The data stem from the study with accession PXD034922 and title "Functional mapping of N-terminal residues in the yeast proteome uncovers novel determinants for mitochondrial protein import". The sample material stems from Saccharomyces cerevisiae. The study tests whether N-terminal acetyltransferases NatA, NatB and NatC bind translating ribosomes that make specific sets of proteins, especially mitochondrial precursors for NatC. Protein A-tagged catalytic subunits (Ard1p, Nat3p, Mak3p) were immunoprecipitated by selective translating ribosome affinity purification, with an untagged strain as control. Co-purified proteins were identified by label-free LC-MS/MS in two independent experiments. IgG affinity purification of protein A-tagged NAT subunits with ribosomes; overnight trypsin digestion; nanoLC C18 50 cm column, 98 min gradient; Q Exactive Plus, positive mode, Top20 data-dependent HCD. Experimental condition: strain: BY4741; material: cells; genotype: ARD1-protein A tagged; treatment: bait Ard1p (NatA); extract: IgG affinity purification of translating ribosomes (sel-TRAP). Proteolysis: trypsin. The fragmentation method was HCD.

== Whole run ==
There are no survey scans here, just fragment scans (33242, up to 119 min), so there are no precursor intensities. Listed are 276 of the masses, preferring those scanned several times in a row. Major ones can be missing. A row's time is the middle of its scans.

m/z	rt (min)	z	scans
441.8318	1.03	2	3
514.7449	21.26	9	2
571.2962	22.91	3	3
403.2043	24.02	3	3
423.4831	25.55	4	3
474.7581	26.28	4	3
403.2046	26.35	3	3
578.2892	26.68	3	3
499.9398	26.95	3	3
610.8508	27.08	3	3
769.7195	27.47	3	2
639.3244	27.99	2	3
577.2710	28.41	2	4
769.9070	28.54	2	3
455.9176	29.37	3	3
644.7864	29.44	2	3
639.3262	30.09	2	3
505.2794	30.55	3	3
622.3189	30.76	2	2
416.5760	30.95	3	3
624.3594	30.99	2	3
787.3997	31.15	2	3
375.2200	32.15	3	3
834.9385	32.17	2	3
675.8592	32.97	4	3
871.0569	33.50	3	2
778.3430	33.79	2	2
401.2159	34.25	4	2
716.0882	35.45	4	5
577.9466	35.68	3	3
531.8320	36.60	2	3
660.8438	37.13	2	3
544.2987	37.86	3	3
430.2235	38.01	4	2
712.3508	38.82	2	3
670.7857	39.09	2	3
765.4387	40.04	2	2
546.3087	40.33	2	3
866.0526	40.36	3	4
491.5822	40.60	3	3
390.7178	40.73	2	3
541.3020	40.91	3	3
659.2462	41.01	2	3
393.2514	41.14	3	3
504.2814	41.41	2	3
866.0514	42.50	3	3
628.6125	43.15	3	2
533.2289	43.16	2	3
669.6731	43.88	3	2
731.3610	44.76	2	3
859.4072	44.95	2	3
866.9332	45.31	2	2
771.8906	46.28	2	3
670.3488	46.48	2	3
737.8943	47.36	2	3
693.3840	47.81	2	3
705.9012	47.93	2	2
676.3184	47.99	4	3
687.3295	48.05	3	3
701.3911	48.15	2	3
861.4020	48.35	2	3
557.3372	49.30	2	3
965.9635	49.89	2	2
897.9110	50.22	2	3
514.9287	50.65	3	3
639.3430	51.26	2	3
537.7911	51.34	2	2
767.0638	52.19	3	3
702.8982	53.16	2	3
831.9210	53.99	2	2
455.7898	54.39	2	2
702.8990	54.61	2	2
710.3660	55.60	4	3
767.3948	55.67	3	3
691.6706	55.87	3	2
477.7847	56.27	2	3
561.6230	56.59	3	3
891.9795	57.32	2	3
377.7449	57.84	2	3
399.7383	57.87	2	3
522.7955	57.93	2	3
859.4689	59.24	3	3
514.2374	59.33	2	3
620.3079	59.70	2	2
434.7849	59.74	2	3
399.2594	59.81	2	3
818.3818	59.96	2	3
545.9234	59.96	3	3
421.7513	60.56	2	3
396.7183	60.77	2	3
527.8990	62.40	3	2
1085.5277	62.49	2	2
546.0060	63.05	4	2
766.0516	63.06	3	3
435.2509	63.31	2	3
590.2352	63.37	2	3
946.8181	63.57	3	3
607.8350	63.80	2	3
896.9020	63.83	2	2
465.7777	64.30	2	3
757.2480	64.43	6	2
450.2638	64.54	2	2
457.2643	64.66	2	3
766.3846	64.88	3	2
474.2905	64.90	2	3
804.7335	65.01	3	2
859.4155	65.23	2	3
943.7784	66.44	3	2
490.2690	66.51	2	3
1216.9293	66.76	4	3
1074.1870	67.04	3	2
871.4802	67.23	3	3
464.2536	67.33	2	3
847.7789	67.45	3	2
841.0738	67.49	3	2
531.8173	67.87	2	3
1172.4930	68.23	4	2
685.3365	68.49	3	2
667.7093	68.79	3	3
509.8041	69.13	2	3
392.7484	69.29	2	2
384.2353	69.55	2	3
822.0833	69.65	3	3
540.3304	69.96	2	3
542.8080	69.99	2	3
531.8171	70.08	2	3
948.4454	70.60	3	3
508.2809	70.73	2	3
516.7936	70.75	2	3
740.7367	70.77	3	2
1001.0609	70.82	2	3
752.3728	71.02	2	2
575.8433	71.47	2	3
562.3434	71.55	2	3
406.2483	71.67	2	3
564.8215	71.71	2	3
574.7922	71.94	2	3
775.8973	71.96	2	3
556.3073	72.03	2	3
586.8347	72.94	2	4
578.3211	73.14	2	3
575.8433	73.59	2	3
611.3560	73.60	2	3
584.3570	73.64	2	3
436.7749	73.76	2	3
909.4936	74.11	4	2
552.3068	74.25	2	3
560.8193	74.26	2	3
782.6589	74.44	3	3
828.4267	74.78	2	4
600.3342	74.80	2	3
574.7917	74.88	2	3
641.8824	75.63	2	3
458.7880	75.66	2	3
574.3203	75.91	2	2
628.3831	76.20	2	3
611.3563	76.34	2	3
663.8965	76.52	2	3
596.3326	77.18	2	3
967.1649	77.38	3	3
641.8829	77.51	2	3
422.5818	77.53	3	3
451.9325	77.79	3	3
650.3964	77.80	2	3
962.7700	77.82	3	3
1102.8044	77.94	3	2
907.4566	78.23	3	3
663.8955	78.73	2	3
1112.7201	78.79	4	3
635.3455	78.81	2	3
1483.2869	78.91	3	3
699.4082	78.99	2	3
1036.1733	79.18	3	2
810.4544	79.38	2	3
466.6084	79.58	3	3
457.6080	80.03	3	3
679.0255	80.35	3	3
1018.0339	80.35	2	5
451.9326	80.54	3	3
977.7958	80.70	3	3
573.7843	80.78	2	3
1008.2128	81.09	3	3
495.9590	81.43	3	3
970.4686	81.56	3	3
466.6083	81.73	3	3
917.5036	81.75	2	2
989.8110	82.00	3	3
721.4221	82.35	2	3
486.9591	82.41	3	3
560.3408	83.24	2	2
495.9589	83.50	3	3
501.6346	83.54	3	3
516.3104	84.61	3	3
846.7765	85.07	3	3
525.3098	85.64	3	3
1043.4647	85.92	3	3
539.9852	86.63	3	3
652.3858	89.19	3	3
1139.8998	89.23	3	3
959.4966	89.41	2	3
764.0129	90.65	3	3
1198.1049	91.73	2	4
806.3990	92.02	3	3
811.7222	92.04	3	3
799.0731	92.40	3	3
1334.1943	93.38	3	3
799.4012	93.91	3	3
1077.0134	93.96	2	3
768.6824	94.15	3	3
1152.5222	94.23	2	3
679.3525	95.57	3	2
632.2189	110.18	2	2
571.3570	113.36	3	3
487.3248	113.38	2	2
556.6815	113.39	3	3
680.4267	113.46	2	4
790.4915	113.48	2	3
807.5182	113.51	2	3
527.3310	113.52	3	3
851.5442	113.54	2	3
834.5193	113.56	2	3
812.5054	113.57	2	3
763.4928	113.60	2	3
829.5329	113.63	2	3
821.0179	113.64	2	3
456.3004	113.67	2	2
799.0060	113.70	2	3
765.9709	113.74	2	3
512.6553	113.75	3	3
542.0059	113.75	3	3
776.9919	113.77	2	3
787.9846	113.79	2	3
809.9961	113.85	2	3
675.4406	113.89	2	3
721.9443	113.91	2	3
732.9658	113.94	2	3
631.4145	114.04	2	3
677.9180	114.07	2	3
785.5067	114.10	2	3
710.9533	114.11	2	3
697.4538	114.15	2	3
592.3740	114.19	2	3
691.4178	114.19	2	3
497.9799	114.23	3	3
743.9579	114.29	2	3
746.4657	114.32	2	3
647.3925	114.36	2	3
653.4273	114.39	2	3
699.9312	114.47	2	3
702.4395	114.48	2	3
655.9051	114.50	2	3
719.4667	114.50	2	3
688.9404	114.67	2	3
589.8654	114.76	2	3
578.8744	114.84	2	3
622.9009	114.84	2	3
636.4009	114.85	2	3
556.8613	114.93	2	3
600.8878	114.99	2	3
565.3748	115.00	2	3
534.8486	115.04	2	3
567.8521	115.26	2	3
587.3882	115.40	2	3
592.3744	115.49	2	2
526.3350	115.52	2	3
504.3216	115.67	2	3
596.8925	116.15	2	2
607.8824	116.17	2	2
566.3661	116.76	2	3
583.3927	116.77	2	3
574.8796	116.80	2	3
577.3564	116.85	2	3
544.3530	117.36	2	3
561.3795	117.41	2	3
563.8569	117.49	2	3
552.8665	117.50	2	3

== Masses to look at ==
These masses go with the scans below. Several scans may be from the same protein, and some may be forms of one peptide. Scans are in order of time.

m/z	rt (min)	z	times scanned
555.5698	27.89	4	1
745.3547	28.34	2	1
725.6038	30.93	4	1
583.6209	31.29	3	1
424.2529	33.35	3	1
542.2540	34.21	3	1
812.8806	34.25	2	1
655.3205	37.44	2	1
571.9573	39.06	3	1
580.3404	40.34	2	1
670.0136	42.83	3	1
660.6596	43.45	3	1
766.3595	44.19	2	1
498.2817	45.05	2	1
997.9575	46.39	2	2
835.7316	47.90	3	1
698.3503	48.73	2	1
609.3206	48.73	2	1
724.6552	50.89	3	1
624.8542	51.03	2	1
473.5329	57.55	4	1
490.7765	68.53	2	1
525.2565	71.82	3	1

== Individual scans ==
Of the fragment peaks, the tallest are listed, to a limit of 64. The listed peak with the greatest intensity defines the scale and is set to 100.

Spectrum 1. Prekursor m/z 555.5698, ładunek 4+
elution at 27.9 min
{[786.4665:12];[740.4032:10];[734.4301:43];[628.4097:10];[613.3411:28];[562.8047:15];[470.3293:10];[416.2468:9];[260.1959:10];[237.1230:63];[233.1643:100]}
Peak assignments: 260.1959: y2 | 470.3293: y4 | 628.4097: y6 | 786.4665: y8 | 613.3411: y13++ | 233.1643: a2
First choice: FIPSRPAPKPPSSASASAPIIK [0.60]

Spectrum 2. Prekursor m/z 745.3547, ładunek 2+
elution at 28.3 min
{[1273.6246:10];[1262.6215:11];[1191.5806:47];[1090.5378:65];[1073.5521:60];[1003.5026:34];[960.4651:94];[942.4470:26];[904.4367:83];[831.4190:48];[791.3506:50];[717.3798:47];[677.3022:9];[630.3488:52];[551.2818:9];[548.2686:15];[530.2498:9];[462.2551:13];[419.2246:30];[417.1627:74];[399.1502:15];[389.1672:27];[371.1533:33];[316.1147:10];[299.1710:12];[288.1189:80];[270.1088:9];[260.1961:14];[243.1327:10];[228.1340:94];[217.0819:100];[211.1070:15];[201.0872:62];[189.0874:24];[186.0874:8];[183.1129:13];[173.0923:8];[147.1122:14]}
Peak assignments: 147.1122: y1 | 260.1961: y2 | 462.2551: y4 | 630.3488: y6 | 717.3798: y7 | 831.4190: y8 | 960.4651: y9 | 1073.5521: y10 | 1273.6246: y12 | 217.0819: b2 | 288.1189: b3 | 417.1627: b4 | 530.2498: b5 | 942.4470: y9-H2O | 270.1088: b3-H2O | 399.1502: b4-H2O | 189.0874: a2 | 389.1672: a4 | 173.0923: int AE-CO | 201.0872: int AE | 243.1327: int EI | 316.1147: int DAE | 371.1533: int PASD
First choice: TDAEIENSPASDLK [0.99]
Further peaks fit a co-eluting peptide: LNATSVINEEGQSK, charge 2, m/z 745.38; its peaks: 228.1340: b2 | 299.1710: b3 | 419.2246: y4 | 548.2686: y5 | 791.3506: y7 | 904.4367: y8 | 1003.5026: y9 | 1090.5378: y10 | 1191.5806: y11 | 1262.6215: y12

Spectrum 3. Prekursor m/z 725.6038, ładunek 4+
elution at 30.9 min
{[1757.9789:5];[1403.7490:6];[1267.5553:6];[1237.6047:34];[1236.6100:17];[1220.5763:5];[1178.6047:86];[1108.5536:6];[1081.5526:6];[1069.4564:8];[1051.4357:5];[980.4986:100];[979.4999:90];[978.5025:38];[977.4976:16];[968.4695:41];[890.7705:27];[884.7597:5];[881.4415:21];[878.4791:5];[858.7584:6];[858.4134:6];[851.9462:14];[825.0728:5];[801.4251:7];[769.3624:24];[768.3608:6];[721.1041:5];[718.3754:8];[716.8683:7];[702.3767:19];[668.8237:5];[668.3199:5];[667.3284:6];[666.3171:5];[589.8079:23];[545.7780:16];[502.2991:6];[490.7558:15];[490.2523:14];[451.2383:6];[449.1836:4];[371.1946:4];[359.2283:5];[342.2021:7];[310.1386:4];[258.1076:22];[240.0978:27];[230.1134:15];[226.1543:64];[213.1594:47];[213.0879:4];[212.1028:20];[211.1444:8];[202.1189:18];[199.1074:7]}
Peak assignments: 202.1189: y3++ | 502.2991: y4 | 718.3754: y6 | 881.4415: y7 | 968.4695: y8 | 1081.5526: y9 | 1178.6047: y10 | 589.8079: y10++ | 1403.7490: y12 | 702.3767: y12++ | 801.4251: y14++ | 851.9462: y15++ | 1236.6100: y22++ | 858.4134: y23+++ | 890.7705: y24+++ | 230.1134: b2 | 878.4791: y16-H2O++ | 212.1028: b2-H2O | 213.0879: b2-NH3 | 310.1386: b3-NH3 | 721.1041: p-H2O++++ | 371.1946: int ATPT
First choice: QTPTEEESHSATPTPKPLSYSEVVER [0.99]

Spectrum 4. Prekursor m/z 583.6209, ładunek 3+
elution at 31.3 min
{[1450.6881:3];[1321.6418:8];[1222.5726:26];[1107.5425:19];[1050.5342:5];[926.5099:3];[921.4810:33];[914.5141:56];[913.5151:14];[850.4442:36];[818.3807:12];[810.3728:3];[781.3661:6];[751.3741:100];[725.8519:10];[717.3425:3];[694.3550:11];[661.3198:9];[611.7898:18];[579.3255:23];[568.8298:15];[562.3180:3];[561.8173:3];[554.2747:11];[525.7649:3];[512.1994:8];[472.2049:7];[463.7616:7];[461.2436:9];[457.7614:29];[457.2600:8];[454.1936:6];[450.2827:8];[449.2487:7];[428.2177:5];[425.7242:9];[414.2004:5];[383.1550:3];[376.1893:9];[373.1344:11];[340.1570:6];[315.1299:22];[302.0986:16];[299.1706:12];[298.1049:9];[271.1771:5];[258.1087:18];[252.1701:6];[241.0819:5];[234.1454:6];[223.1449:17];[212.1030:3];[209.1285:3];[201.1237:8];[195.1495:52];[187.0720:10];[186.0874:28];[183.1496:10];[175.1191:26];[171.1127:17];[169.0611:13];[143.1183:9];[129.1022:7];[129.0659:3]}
Peak assignments: none
First choice: not identified

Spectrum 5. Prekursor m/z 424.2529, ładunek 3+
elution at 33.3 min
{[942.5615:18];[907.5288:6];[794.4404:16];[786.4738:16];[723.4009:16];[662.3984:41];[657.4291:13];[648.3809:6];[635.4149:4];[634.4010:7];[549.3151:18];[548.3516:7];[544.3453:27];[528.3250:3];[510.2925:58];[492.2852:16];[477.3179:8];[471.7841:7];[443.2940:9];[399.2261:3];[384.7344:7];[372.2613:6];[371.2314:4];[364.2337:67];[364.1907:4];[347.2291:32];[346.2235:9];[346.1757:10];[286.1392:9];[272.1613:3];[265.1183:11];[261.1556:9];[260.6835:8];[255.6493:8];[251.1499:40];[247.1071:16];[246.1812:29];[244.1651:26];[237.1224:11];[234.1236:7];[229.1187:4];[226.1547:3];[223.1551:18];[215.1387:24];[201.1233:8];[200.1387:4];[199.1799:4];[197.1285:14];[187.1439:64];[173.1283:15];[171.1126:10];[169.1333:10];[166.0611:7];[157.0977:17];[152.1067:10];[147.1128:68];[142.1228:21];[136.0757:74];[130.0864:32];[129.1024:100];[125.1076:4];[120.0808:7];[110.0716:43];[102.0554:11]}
Peak assignments: 147.1128: y1 | 246.1812: y2 | 347.2291: y3 | 510.2925: y4 | 255.6493: y4++ | 723.4009: y7 | 794.4404: y8 | 907.5288: y9 | 364.2337: b3 | 477.3179: b4 | 548.3516: b5 | 662.3984: b7 | 129.1024: y1-H2O | 130.0864: y1-NH3 | 492.2852: y4-H2O | 346.2235: b3-H2O | 199.1799: a2 | 634.4010: a7 | 157.0977: int GV | 173.1283: int TV-CO | 201.1233: int TV | 223.1551: int LH-CO | 237.1224: int YT-CO | 247.1071: int YT-H2O | 251.1499: int LH | 265.1183: int YT | 110.0716: imm(H) | 136.0757: imm(Y)
First choice: LLHIAGGVYTVK [0.85]; else LHLIAGGVYTVK [0.05]

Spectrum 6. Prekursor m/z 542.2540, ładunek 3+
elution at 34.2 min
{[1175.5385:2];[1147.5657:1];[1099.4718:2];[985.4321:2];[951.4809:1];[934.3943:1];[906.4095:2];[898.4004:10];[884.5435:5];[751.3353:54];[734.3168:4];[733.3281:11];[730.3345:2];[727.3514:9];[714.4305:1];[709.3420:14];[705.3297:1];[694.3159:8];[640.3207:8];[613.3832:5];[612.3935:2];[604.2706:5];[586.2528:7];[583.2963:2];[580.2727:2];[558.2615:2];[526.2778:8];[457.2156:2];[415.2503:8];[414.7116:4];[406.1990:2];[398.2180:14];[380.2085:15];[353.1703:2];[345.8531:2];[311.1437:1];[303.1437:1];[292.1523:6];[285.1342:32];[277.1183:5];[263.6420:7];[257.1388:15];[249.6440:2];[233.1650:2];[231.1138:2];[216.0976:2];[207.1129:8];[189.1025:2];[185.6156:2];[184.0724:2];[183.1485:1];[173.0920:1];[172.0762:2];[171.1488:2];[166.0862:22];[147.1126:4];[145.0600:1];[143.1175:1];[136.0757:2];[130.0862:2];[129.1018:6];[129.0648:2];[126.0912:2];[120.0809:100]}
Peak assignments: 166.0862: y1 | 580.2727: y4 | 694.3159: y5 | 751.3353: y6 | 898.4004: y7 | 985.4321: y8 | 1099.4718: y10 | 285.1342: b2 | 398.2180: b3 | 526.2778: b4 | 263.6420: b4++ | 583.2963: b5 | 292.1523: b5++ | 640.3207: b6 | 727.3514: b7 | 730.3345: b13++ | 277.1183: y2-H2O | 733.3281: y6-H2O | 734.3168: y6-NH3 | 380.2085: b3-H2O | 709.3420: b7-H2O | 457.2156: b9-H2O++ | 257.1388: a2 | 145.0600: int GS | 120.0809: imm(F)
First choice: HFIQGGSFGNREEF [0.99]

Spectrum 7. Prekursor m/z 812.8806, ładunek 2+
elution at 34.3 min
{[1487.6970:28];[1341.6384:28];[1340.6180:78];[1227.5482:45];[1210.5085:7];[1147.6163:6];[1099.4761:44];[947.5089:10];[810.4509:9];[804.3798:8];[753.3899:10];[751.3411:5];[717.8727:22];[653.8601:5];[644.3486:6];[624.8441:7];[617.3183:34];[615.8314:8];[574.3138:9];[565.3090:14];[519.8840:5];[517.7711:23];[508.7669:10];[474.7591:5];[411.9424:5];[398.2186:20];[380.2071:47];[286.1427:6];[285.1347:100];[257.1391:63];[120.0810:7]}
Same neutral mass as scan 6, in a different charge state and at about the same time. Recurring here: scan 6's b2, b3, y6 and y10.
Peak assignments: 751.3411: y6 | 1099.4761: y10 | 1227.5482: y11 | 1340.6180: y12 | 1487.6970: y13 | 285.1347: b2 | 398.2186: b3 | 1210.5085: y11-NH3 | 380.2071: b3-H2O | 257.1391: a2 | 804.3798: p-NH3++ | 120.0810: imm(F)
First choice: HFIQGGSFGNREEF [0.90]

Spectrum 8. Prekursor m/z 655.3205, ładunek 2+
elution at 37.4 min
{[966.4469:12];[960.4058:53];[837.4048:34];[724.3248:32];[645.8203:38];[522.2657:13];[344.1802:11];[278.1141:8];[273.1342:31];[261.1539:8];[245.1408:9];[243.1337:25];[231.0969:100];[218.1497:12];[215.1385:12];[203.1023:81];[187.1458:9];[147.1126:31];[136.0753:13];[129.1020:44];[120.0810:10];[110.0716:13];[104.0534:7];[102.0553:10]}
Peak assignments: 147.1126: y1 | 261.1539: y2 | 522.2657: y4 | 724.3248: y6 | 837.4048: y7 | 966.4469: y8 | 231.0969: b2 | 344.1802: b3 | 129.1020: y1-H2O | 203.1023: a2 | 215.1385: int EI-CO | 243.1337: int EI | 102.0553: imm(E) | 120.0810: imm(F)
First choice: TEIEISDFNNK [0.99]

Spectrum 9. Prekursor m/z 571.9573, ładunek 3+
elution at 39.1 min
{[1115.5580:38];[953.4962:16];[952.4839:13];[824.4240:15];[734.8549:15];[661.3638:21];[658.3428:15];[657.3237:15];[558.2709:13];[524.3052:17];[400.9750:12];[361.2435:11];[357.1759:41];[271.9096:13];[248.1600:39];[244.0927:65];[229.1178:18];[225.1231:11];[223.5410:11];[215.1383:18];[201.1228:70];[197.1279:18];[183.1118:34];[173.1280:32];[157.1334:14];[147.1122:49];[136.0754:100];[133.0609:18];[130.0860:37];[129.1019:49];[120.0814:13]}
Peak assignments: 147.1122: y1 | 248.1600: y2 | 361.2435: y3 | 524.3052: y4 | 661.3638: y5 | 824.4240: y6 | 952.4839: y7 | 1115.5580: y8 | 558.2709: y8++ | 229.1178: b2 | 357.1759: b3 | 129.1019: y1-H2O | 130.0860: y1-NH3 | 734.8549: y11-NH3++ | 201.1228: a2 | 197.1279: int LT-H2O | 215.1383: int LT | 244.0927: int DQ | 136.0754: imm(Y)
First choice: LDQLEYQYHYLTK [0.90]

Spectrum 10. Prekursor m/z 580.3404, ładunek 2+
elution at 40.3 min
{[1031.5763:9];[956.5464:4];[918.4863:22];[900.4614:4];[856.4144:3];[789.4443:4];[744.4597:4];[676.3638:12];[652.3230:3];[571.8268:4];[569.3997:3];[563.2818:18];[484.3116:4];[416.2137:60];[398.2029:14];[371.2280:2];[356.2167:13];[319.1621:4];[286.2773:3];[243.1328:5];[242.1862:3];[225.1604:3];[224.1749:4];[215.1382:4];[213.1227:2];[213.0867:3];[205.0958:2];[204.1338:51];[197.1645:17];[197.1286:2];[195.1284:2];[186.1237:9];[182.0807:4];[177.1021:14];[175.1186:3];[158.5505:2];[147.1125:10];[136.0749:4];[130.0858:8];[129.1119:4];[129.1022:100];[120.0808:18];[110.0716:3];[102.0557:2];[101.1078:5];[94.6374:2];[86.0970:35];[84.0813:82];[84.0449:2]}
Peak assignments: 147.1125: y1 | 204.1338: y2 | 319.1621: y3 | 416.2137: y4 | 563.2818: y5 | 676.3638: y6 | 789.4443: y7 | 918.4863: y8 | 1031.5763: y9 | 242.1862: b2 | 371.2280: b3 | 484.3116: b4 | 744.4597: b6 | 956.5464: b8 | 129.1022: y1-H2O | 130.0858: y1-NH3 | 186.1237: y2-H2O | 398.2029: y4-H2O | 224.1749: b2-H2O | 225.1604: b2-NH3 | 101.1078: a1 | 571.8268: p-NH3++ | 213.0867: int PD | 215.1382: int IE-CO | 243.1328: int IE | 356.2167: int IEL | 84.0449: imm(E-H2O) | 84.0813: imm(K-NH3) | 86.0970: imm(L/I) | 102.0557: imm(E) | 120.0808: imm(F)
First choice: KIELLFPDGK [0.99]

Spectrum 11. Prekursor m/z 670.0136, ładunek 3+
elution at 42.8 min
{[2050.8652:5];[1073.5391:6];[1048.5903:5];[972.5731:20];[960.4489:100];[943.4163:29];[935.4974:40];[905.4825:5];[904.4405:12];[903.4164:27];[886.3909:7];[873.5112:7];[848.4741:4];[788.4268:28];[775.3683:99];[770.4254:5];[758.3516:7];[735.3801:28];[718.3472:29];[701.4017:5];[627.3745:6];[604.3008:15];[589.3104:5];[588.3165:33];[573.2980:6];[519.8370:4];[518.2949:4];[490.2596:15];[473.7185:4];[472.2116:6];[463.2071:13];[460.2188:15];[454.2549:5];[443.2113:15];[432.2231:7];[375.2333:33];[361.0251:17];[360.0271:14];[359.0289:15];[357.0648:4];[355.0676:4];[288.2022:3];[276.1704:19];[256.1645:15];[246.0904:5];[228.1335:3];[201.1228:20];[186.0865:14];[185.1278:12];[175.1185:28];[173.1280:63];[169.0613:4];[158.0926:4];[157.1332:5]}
Peak assignments: 175.1185: y1 | 288.2022: y2 | 375.2333: y3 | 490.2596: y4 | 604.3008: y5 | 718.3472: y6 | 775.3683: y7 | 903.4164: y8 | 960.4489: y9 | 1073.5391: y10 | 201.1228: b2 | 788.4268: b8 | 935.4974: b9 | 1048.5903: b10 | 158.0926: y1-NH3 | 886.3909: y8-NH3 | 443.2113: y8-H2O++ | 943.4163: y9-NH3 | 472.2116: y9-NH3++ | 770.4254: b8-H2O | 173.1280: a2 | 186.0865: int GQ | 276.1704: int FK | 460.2188: int PASGF | 573.2980: int PASGFL
First choice: SIFKPASGFLGQGNNDSIR [0.99]

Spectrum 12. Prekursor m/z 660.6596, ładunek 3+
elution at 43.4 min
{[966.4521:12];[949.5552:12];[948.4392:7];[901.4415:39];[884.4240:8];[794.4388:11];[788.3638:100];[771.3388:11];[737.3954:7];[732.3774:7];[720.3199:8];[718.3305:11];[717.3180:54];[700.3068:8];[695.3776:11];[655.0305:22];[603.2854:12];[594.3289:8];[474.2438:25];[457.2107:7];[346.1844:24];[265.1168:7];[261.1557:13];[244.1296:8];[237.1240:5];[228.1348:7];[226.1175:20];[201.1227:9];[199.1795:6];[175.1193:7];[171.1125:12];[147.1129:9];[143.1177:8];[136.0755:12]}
Peak assignments: 175.1193: y1 | 346.1844: y3 | 474.2438: y4 | 603.2854: y5 | 717.3180: y6 | 788.3638: y7 | 901.4415: y8 | 171.1125: b2 | 966.4521: b9 | 457.2107: y4-NH3 | 700.3068: y6-NH3 | 771.3388: y7-NH3 | 884.4240: y8-NH3 | 720.3199: b7-H2O | 948.4392: b9-H2O | 143.1177: a2 | 237.1240: int TY-CO | 265.1168: int TY | 136.0755: imm(Y)
First choice: VATYESSVEIIANEQGNR [0.99]

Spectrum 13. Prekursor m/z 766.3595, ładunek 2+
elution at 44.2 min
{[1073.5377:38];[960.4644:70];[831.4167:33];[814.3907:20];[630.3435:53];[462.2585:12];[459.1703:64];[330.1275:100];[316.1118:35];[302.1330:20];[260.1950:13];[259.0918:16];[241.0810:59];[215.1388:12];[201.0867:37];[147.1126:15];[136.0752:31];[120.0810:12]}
Relative to scan 2, the neutral mass is about 42.01 Da heavier. The peaks in common include scan 2's y1, y2, y4, y6, y8, y9 and y10. Moved by the same mass: that scan's b2 to 259.0918, b3 to 330.1275, b4 to 459.1703.
Peak assignments: 147.1126: y1 | 260.1950: y2 | 462.2585: y4 | 630.3435: y6 | 831.4167: y8 | 960.4644: y9 | 1073.5377: y10 | 259.0918: b2 | 330.1275: b3 | 459.1703: b4 | 814.3907: y8-NH3 | 241.0810: b2-H2O | 302.1330: a3 | 201.0867: int AE | 316.1118: int DAE
First choice: (ac)-TDAEIENSPASDLK [0.99]

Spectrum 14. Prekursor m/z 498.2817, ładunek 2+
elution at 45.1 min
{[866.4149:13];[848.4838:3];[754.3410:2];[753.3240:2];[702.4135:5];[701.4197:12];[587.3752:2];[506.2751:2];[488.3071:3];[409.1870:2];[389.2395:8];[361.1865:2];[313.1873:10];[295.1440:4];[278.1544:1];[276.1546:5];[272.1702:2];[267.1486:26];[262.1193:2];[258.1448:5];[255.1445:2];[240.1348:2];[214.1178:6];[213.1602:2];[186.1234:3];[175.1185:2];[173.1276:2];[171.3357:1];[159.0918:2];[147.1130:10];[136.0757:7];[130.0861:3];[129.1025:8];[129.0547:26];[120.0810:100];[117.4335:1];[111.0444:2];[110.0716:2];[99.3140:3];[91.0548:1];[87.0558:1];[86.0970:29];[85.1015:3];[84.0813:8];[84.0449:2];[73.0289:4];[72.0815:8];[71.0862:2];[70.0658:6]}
Peak assignments: 147.1130: y1 | 276.1546: y2 | 389.2395: y3 | 488.3071: y4 | 587.3752: y5 | 701.4197: y6 | 848.4838: y7 | 295.1440: b2 | 409.1870: b3 | 129.1025: y1-H2O | 130.0861: y1-NH3 | 258.1448: y2-H2O | 267.1486: a2 | 186.1234: int NV-CO | 213.1602: int VI | 214.1178: int NV | 262.1193: int FN | 313.1873: int NVV | 361.1865: int FNV | 72.0815: imm(V) | 84.0449: imm(E-H2O) | 84.0813: imm(K-NH3) | 86.0970: imm(L/I) | 87.0558: imm(N) | 120.0810: imm(F)
First choice: FFNVVIEK [0.99]

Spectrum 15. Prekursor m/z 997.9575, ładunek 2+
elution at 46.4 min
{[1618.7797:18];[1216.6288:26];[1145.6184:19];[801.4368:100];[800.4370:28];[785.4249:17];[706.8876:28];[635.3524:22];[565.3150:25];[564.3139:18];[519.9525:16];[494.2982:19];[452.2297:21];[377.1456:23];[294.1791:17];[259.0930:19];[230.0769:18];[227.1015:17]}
Peak assignments: 294.1791: y2 | 494.2982: y4 | 785.4249: y6 | 1618.7797: y14 | 230.0769: b2 | 377.1456: b3
First choice: NDFTNSTSNTQQYSIFK [0.90]

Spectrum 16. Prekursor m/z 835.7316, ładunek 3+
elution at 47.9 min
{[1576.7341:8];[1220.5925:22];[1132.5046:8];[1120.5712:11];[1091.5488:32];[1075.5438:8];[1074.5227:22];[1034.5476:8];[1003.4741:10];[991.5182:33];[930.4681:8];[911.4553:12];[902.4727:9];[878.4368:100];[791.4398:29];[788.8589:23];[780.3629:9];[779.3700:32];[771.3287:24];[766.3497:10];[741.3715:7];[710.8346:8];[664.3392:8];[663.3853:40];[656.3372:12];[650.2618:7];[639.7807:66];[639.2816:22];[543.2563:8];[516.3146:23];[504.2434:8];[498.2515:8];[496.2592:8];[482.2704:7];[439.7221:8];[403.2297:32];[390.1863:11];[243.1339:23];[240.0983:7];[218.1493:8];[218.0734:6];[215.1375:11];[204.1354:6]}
Peak assignments: 498.2515: y4 | 741.3715: y6 | 1003.4741: y8 | 1132.5046: y9 | 1576.7341: y13 | 788.8589: y13++ | 243.1339: b2 | 543.2563: b4 | 656.3372: b5 | 780.3629: y13-NH3++ | 911.4553: b8-H2O | 215.1375: a2
First choice: EIYHITTAPAEFEDFKDYSTK [0.90]

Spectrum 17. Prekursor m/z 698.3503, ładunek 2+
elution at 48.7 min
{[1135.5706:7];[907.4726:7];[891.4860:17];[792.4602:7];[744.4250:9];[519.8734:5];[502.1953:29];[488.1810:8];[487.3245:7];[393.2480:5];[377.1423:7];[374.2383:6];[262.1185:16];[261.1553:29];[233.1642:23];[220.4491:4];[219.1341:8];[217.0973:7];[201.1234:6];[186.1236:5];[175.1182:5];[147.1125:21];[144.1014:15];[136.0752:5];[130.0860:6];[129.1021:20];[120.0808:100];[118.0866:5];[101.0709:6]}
Peak assignments: 147.1125: y1 | 261.1553: y2 | 374.2383: y3 | 487.3245: y4 | 744.4250: y6 | 891.4860: y7 | 262.1185: b2 | 377.1423: b3 | 129.1021: y1-H2O | 130.0860: y1-NH3 | 488.1810: b4-NH3 | 101.0709: imm(Q) | 120.0808: imm(F)
First choice: FNDQFEQLINK [0.99]

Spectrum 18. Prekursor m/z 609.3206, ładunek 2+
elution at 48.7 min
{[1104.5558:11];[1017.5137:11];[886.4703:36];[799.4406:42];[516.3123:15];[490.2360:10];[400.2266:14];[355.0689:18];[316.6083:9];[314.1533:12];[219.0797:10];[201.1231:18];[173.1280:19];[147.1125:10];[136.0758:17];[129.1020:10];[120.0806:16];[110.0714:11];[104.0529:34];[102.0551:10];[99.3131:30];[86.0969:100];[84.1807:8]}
Peak assignments: 147.1125: y1 | 516.3123: y5 | 799.4406: y7 | 400.2266: y7++ | 886.4703: y8 | 1017.5137: y9 | 1104.5558: y10 | 201.1231: b2 | 129.1020: y1-H2O | 314.1533: b3-H2O | 173.1280: a2 | 219.0797: int SM | 86.0969: imm(L/I) | 104.0529: imm(M)
First choice: LSMSPWGQLAK [0.99]

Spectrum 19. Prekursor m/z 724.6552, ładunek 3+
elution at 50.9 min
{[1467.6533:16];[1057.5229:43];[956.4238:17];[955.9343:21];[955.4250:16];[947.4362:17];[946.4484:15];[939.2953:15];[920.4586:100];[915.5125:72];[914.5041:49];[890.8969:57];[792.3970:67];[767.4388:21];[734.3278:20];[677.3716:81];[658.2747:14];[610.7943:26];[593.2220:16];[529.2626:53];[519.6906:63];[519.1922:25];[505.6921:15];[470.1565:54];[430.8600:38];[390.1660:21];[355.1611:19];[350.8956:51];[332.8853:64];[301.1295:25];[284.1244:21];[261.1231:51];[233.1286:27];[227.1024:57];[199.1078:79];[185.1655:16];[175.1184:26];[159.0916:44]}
Peak assignments: 175.1184: y1 | 677.3716: y5 | 792.3970: y6 | 920.4586: y7 | 1057.5229: y8 | 529.2626: y8++ | 610.7943: y9++ | 890.8969: y14++ | 955.4250: y15++ | 261.1231: b2 | 390.1660: b3 | 233.1286: a2 | 199.1078: int PE-CO | 227.1024: int PE | 284.1244: int PEG | 301.1295: int YH | 355.1611: int PEGA | 159.0916: imm(W) | 955.9343: y15++ isotope
First choice: YPEGAWMDYHQDFNLQR picked at isotope +2 [0.99]

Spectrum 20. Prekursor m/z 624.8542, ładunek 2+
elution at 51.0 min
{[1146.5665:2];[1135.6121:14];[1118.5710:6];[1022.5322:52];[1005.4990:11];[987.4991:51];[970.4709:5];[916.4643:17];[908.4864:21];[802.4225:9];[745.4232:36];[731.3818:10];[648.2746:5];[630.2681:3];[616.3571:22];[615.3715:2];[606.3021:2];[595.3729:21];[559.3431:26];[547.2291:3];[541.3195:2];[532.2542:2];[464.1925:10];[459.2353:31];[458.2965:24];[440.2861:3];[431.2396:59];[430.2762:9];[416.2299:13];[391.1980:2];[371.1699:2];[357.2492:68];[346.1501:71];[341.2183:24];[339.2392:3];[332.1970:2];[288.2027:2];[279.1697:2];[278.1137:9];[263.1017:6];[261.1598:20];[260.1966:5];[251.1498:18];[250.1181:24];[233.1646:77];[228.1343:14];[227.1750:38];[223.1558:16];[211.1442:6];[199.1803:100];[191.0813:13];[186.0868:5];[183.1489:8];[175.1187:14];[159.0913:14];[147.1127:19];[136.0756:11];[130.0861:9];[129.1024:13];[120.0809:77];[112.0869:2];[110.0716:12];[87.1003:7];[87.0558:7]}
Peak assignments: 147.1127: y1 | 260.1966: y2 | 357.2492: y3 | 458.2965: y4 | 559.3431: y5 | 745.4232: y6 | 908.4864: y7 | 1022.5322: y8 | 1135.6121: y9 | 227.1750: b2 | 341.2183: b3 | 129.1024: y1-H2O | 130.0861: y1-NH3 | 339.2392: y3-H2O | 440.2861: y4-H2O | 1005.4990: y8-NH3 | 199.1803: a2 | 183.1489: int PL-CO | 211.1442: int PL | 228.1343: int LN | 250.1181: int NY-CO | 278.1137: int NY | 391.1980: int LNY | 464.1925: int NYW | 87.0558: imm(N) | 136.0756: imm(Y) | 159.0913: imm(W)
First choice: ILNYWTTPLK [0.99]

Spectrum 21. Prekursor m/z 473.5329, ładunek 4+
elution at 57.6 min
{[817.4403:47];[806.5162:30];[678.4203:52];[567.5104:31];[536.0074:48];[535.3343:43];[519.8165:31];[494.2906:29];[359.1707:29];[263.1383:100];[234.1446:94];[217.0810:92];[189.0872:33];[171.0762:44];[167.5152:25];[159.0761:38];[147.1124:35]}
Peak assignments: 147.1124: y1 | 234.1446: y2 | 494.2906: y4 | 678.4203: y6 | 806.5162: y7 | 535.3343: y14+++ | 217.0810: b2 | 189.0872: a2 | 359.1707: int PFN
First choice: TDAPFNKVVLKALFLSK [0.90]

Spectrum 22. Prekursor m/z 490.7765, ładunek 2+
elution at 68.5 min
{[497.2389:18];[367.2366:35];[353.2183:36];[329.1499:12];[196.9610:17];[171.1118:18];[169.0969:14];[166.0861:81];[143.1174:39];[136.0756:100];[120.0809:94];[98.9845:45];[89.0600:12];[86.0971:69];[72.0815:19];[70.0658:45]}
Peak assignments: 166.0861: y1 | 329.1499: y2 | 497.2389: y4 | 171.1118: b2 | 367.2366: b4-H2O | 143.1174: a2 | 169.0969: int PA | 70.0658: imm(P) | 72.0815: imm(V) | 86.0971: imm(L/I) | 120.0809: imm(F) | 136.0756: imm(Y)
First choice: AVITVPAYF [0.99]

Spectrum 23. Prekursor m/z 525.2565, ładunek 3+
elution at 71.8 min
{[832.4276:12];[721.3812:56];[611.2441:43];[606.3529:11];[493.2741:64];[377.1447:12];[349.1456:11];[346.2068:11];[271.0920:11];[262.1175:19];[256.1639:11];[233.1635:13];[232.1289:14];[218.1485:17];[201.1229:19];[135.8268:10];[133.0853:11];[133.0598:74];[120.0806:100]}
Peak assignments: 218.1485: y2 | 346.2068: y3 | 493.2741: y4 | 606.3529: y5 | 721.3812: y6 | 349.1456: b3 | 611.2441: b5 | 201.1229: y2-NH3 | 832.4276: y7-H2O | 262.1175: int NF | 377.1447: int NFD | 120.0806: imm(F)
First choice: FSNFDIEDLFQAK [0.98]

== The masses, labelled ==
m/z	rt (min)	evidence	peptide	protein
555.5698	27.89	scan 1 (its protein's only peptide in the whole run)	FIPSRPAPKPPSSASASAPIIK (uncertain)	STE20, if the peptide is right (rests on one peptide)
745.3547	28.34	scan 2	TDAEIENSPASDLK	MAP2
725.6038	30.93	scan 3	QTPTEEESHSATPTPKPLSYSEVVER	PSP2
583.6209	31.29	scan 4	unassigned	-
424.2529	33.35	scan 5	LLHIAGGVYTVK	SSB2 (or a close relative)
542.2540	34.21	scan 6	HFIQGGSFGNREEF	RPL7A (or a close relative)
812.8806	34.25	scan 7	HFIQGGSFGNREEF	RPL7A (or a close relative)
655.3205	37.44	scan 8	TEIEISDFNNK	CIN8
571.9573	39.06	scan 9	LDQLEYQYHYLTK	BUD22
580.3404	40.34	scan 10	KIELLFPDGK	MAP2
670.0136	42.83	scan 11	SIFKPASGFLGQGNNDSIR	PSP2
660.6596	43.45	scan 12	VATYESSVEIIANEQGNR	SSB2 (or a close relative)
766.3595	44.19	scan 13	(ac)-TDAEIENSPASDLK	MAP2
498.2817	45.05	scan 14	FFNVVIEK	CIN8
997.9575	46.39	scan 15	NDFTNSTSNTQQYSIFK	PSP2
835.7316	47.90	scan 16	EIYHITTAPAEFEDFKDYSTK	PSP2
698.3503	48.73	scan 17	FNDQFEQLINK	CIN8
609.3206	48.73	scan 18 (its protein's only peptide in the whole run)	LSMSPWGQLAK	RML2 (rests on one peptide)
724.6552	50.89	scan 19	YPEGAWMDYHQDFNLQR picked at isotope +2	MAP2
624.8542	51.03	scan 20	ILNYWTTPLK	PSP2
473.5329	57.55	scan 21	TDAPFNKVVLKALFLSK	RPL18B
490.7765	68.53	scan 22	AVITVPAYF	SSB2 (or a close relative)
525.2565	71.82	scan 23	FSNFDIEDLFQAK	PSP2

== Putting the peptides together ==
- Scans 2, 10, 13 and 19: 3 peptides of Methionine aminopeptidase 2 (MAP2, P38174). These scans cover residues 2-15 and 57-83 of its 421 residues.
- Scans 3, 11, 15, 16, 20 and 23: 6 peptides of Protein PSP2 (PSP2, P50109). These scans cover residues 120-132, 184-214, 297-322 and 503-534 of its 593 residues.
- Scans 5, 12 and 22: 3 peptides of Ribosome-associated molecular chaperone SSB2 (SSB2, P40150). These scans cover residues 21-38, 144-152 and 212-223 of its 613 residues. Each could also come from a close relative.
- Scans 8, 14 and 17: 3 peptides of Kinesin-like protein CIN8 (CIN8, P27895). These scans cover residues 592-602, 701-708 and 883-893 of its 1000 residues.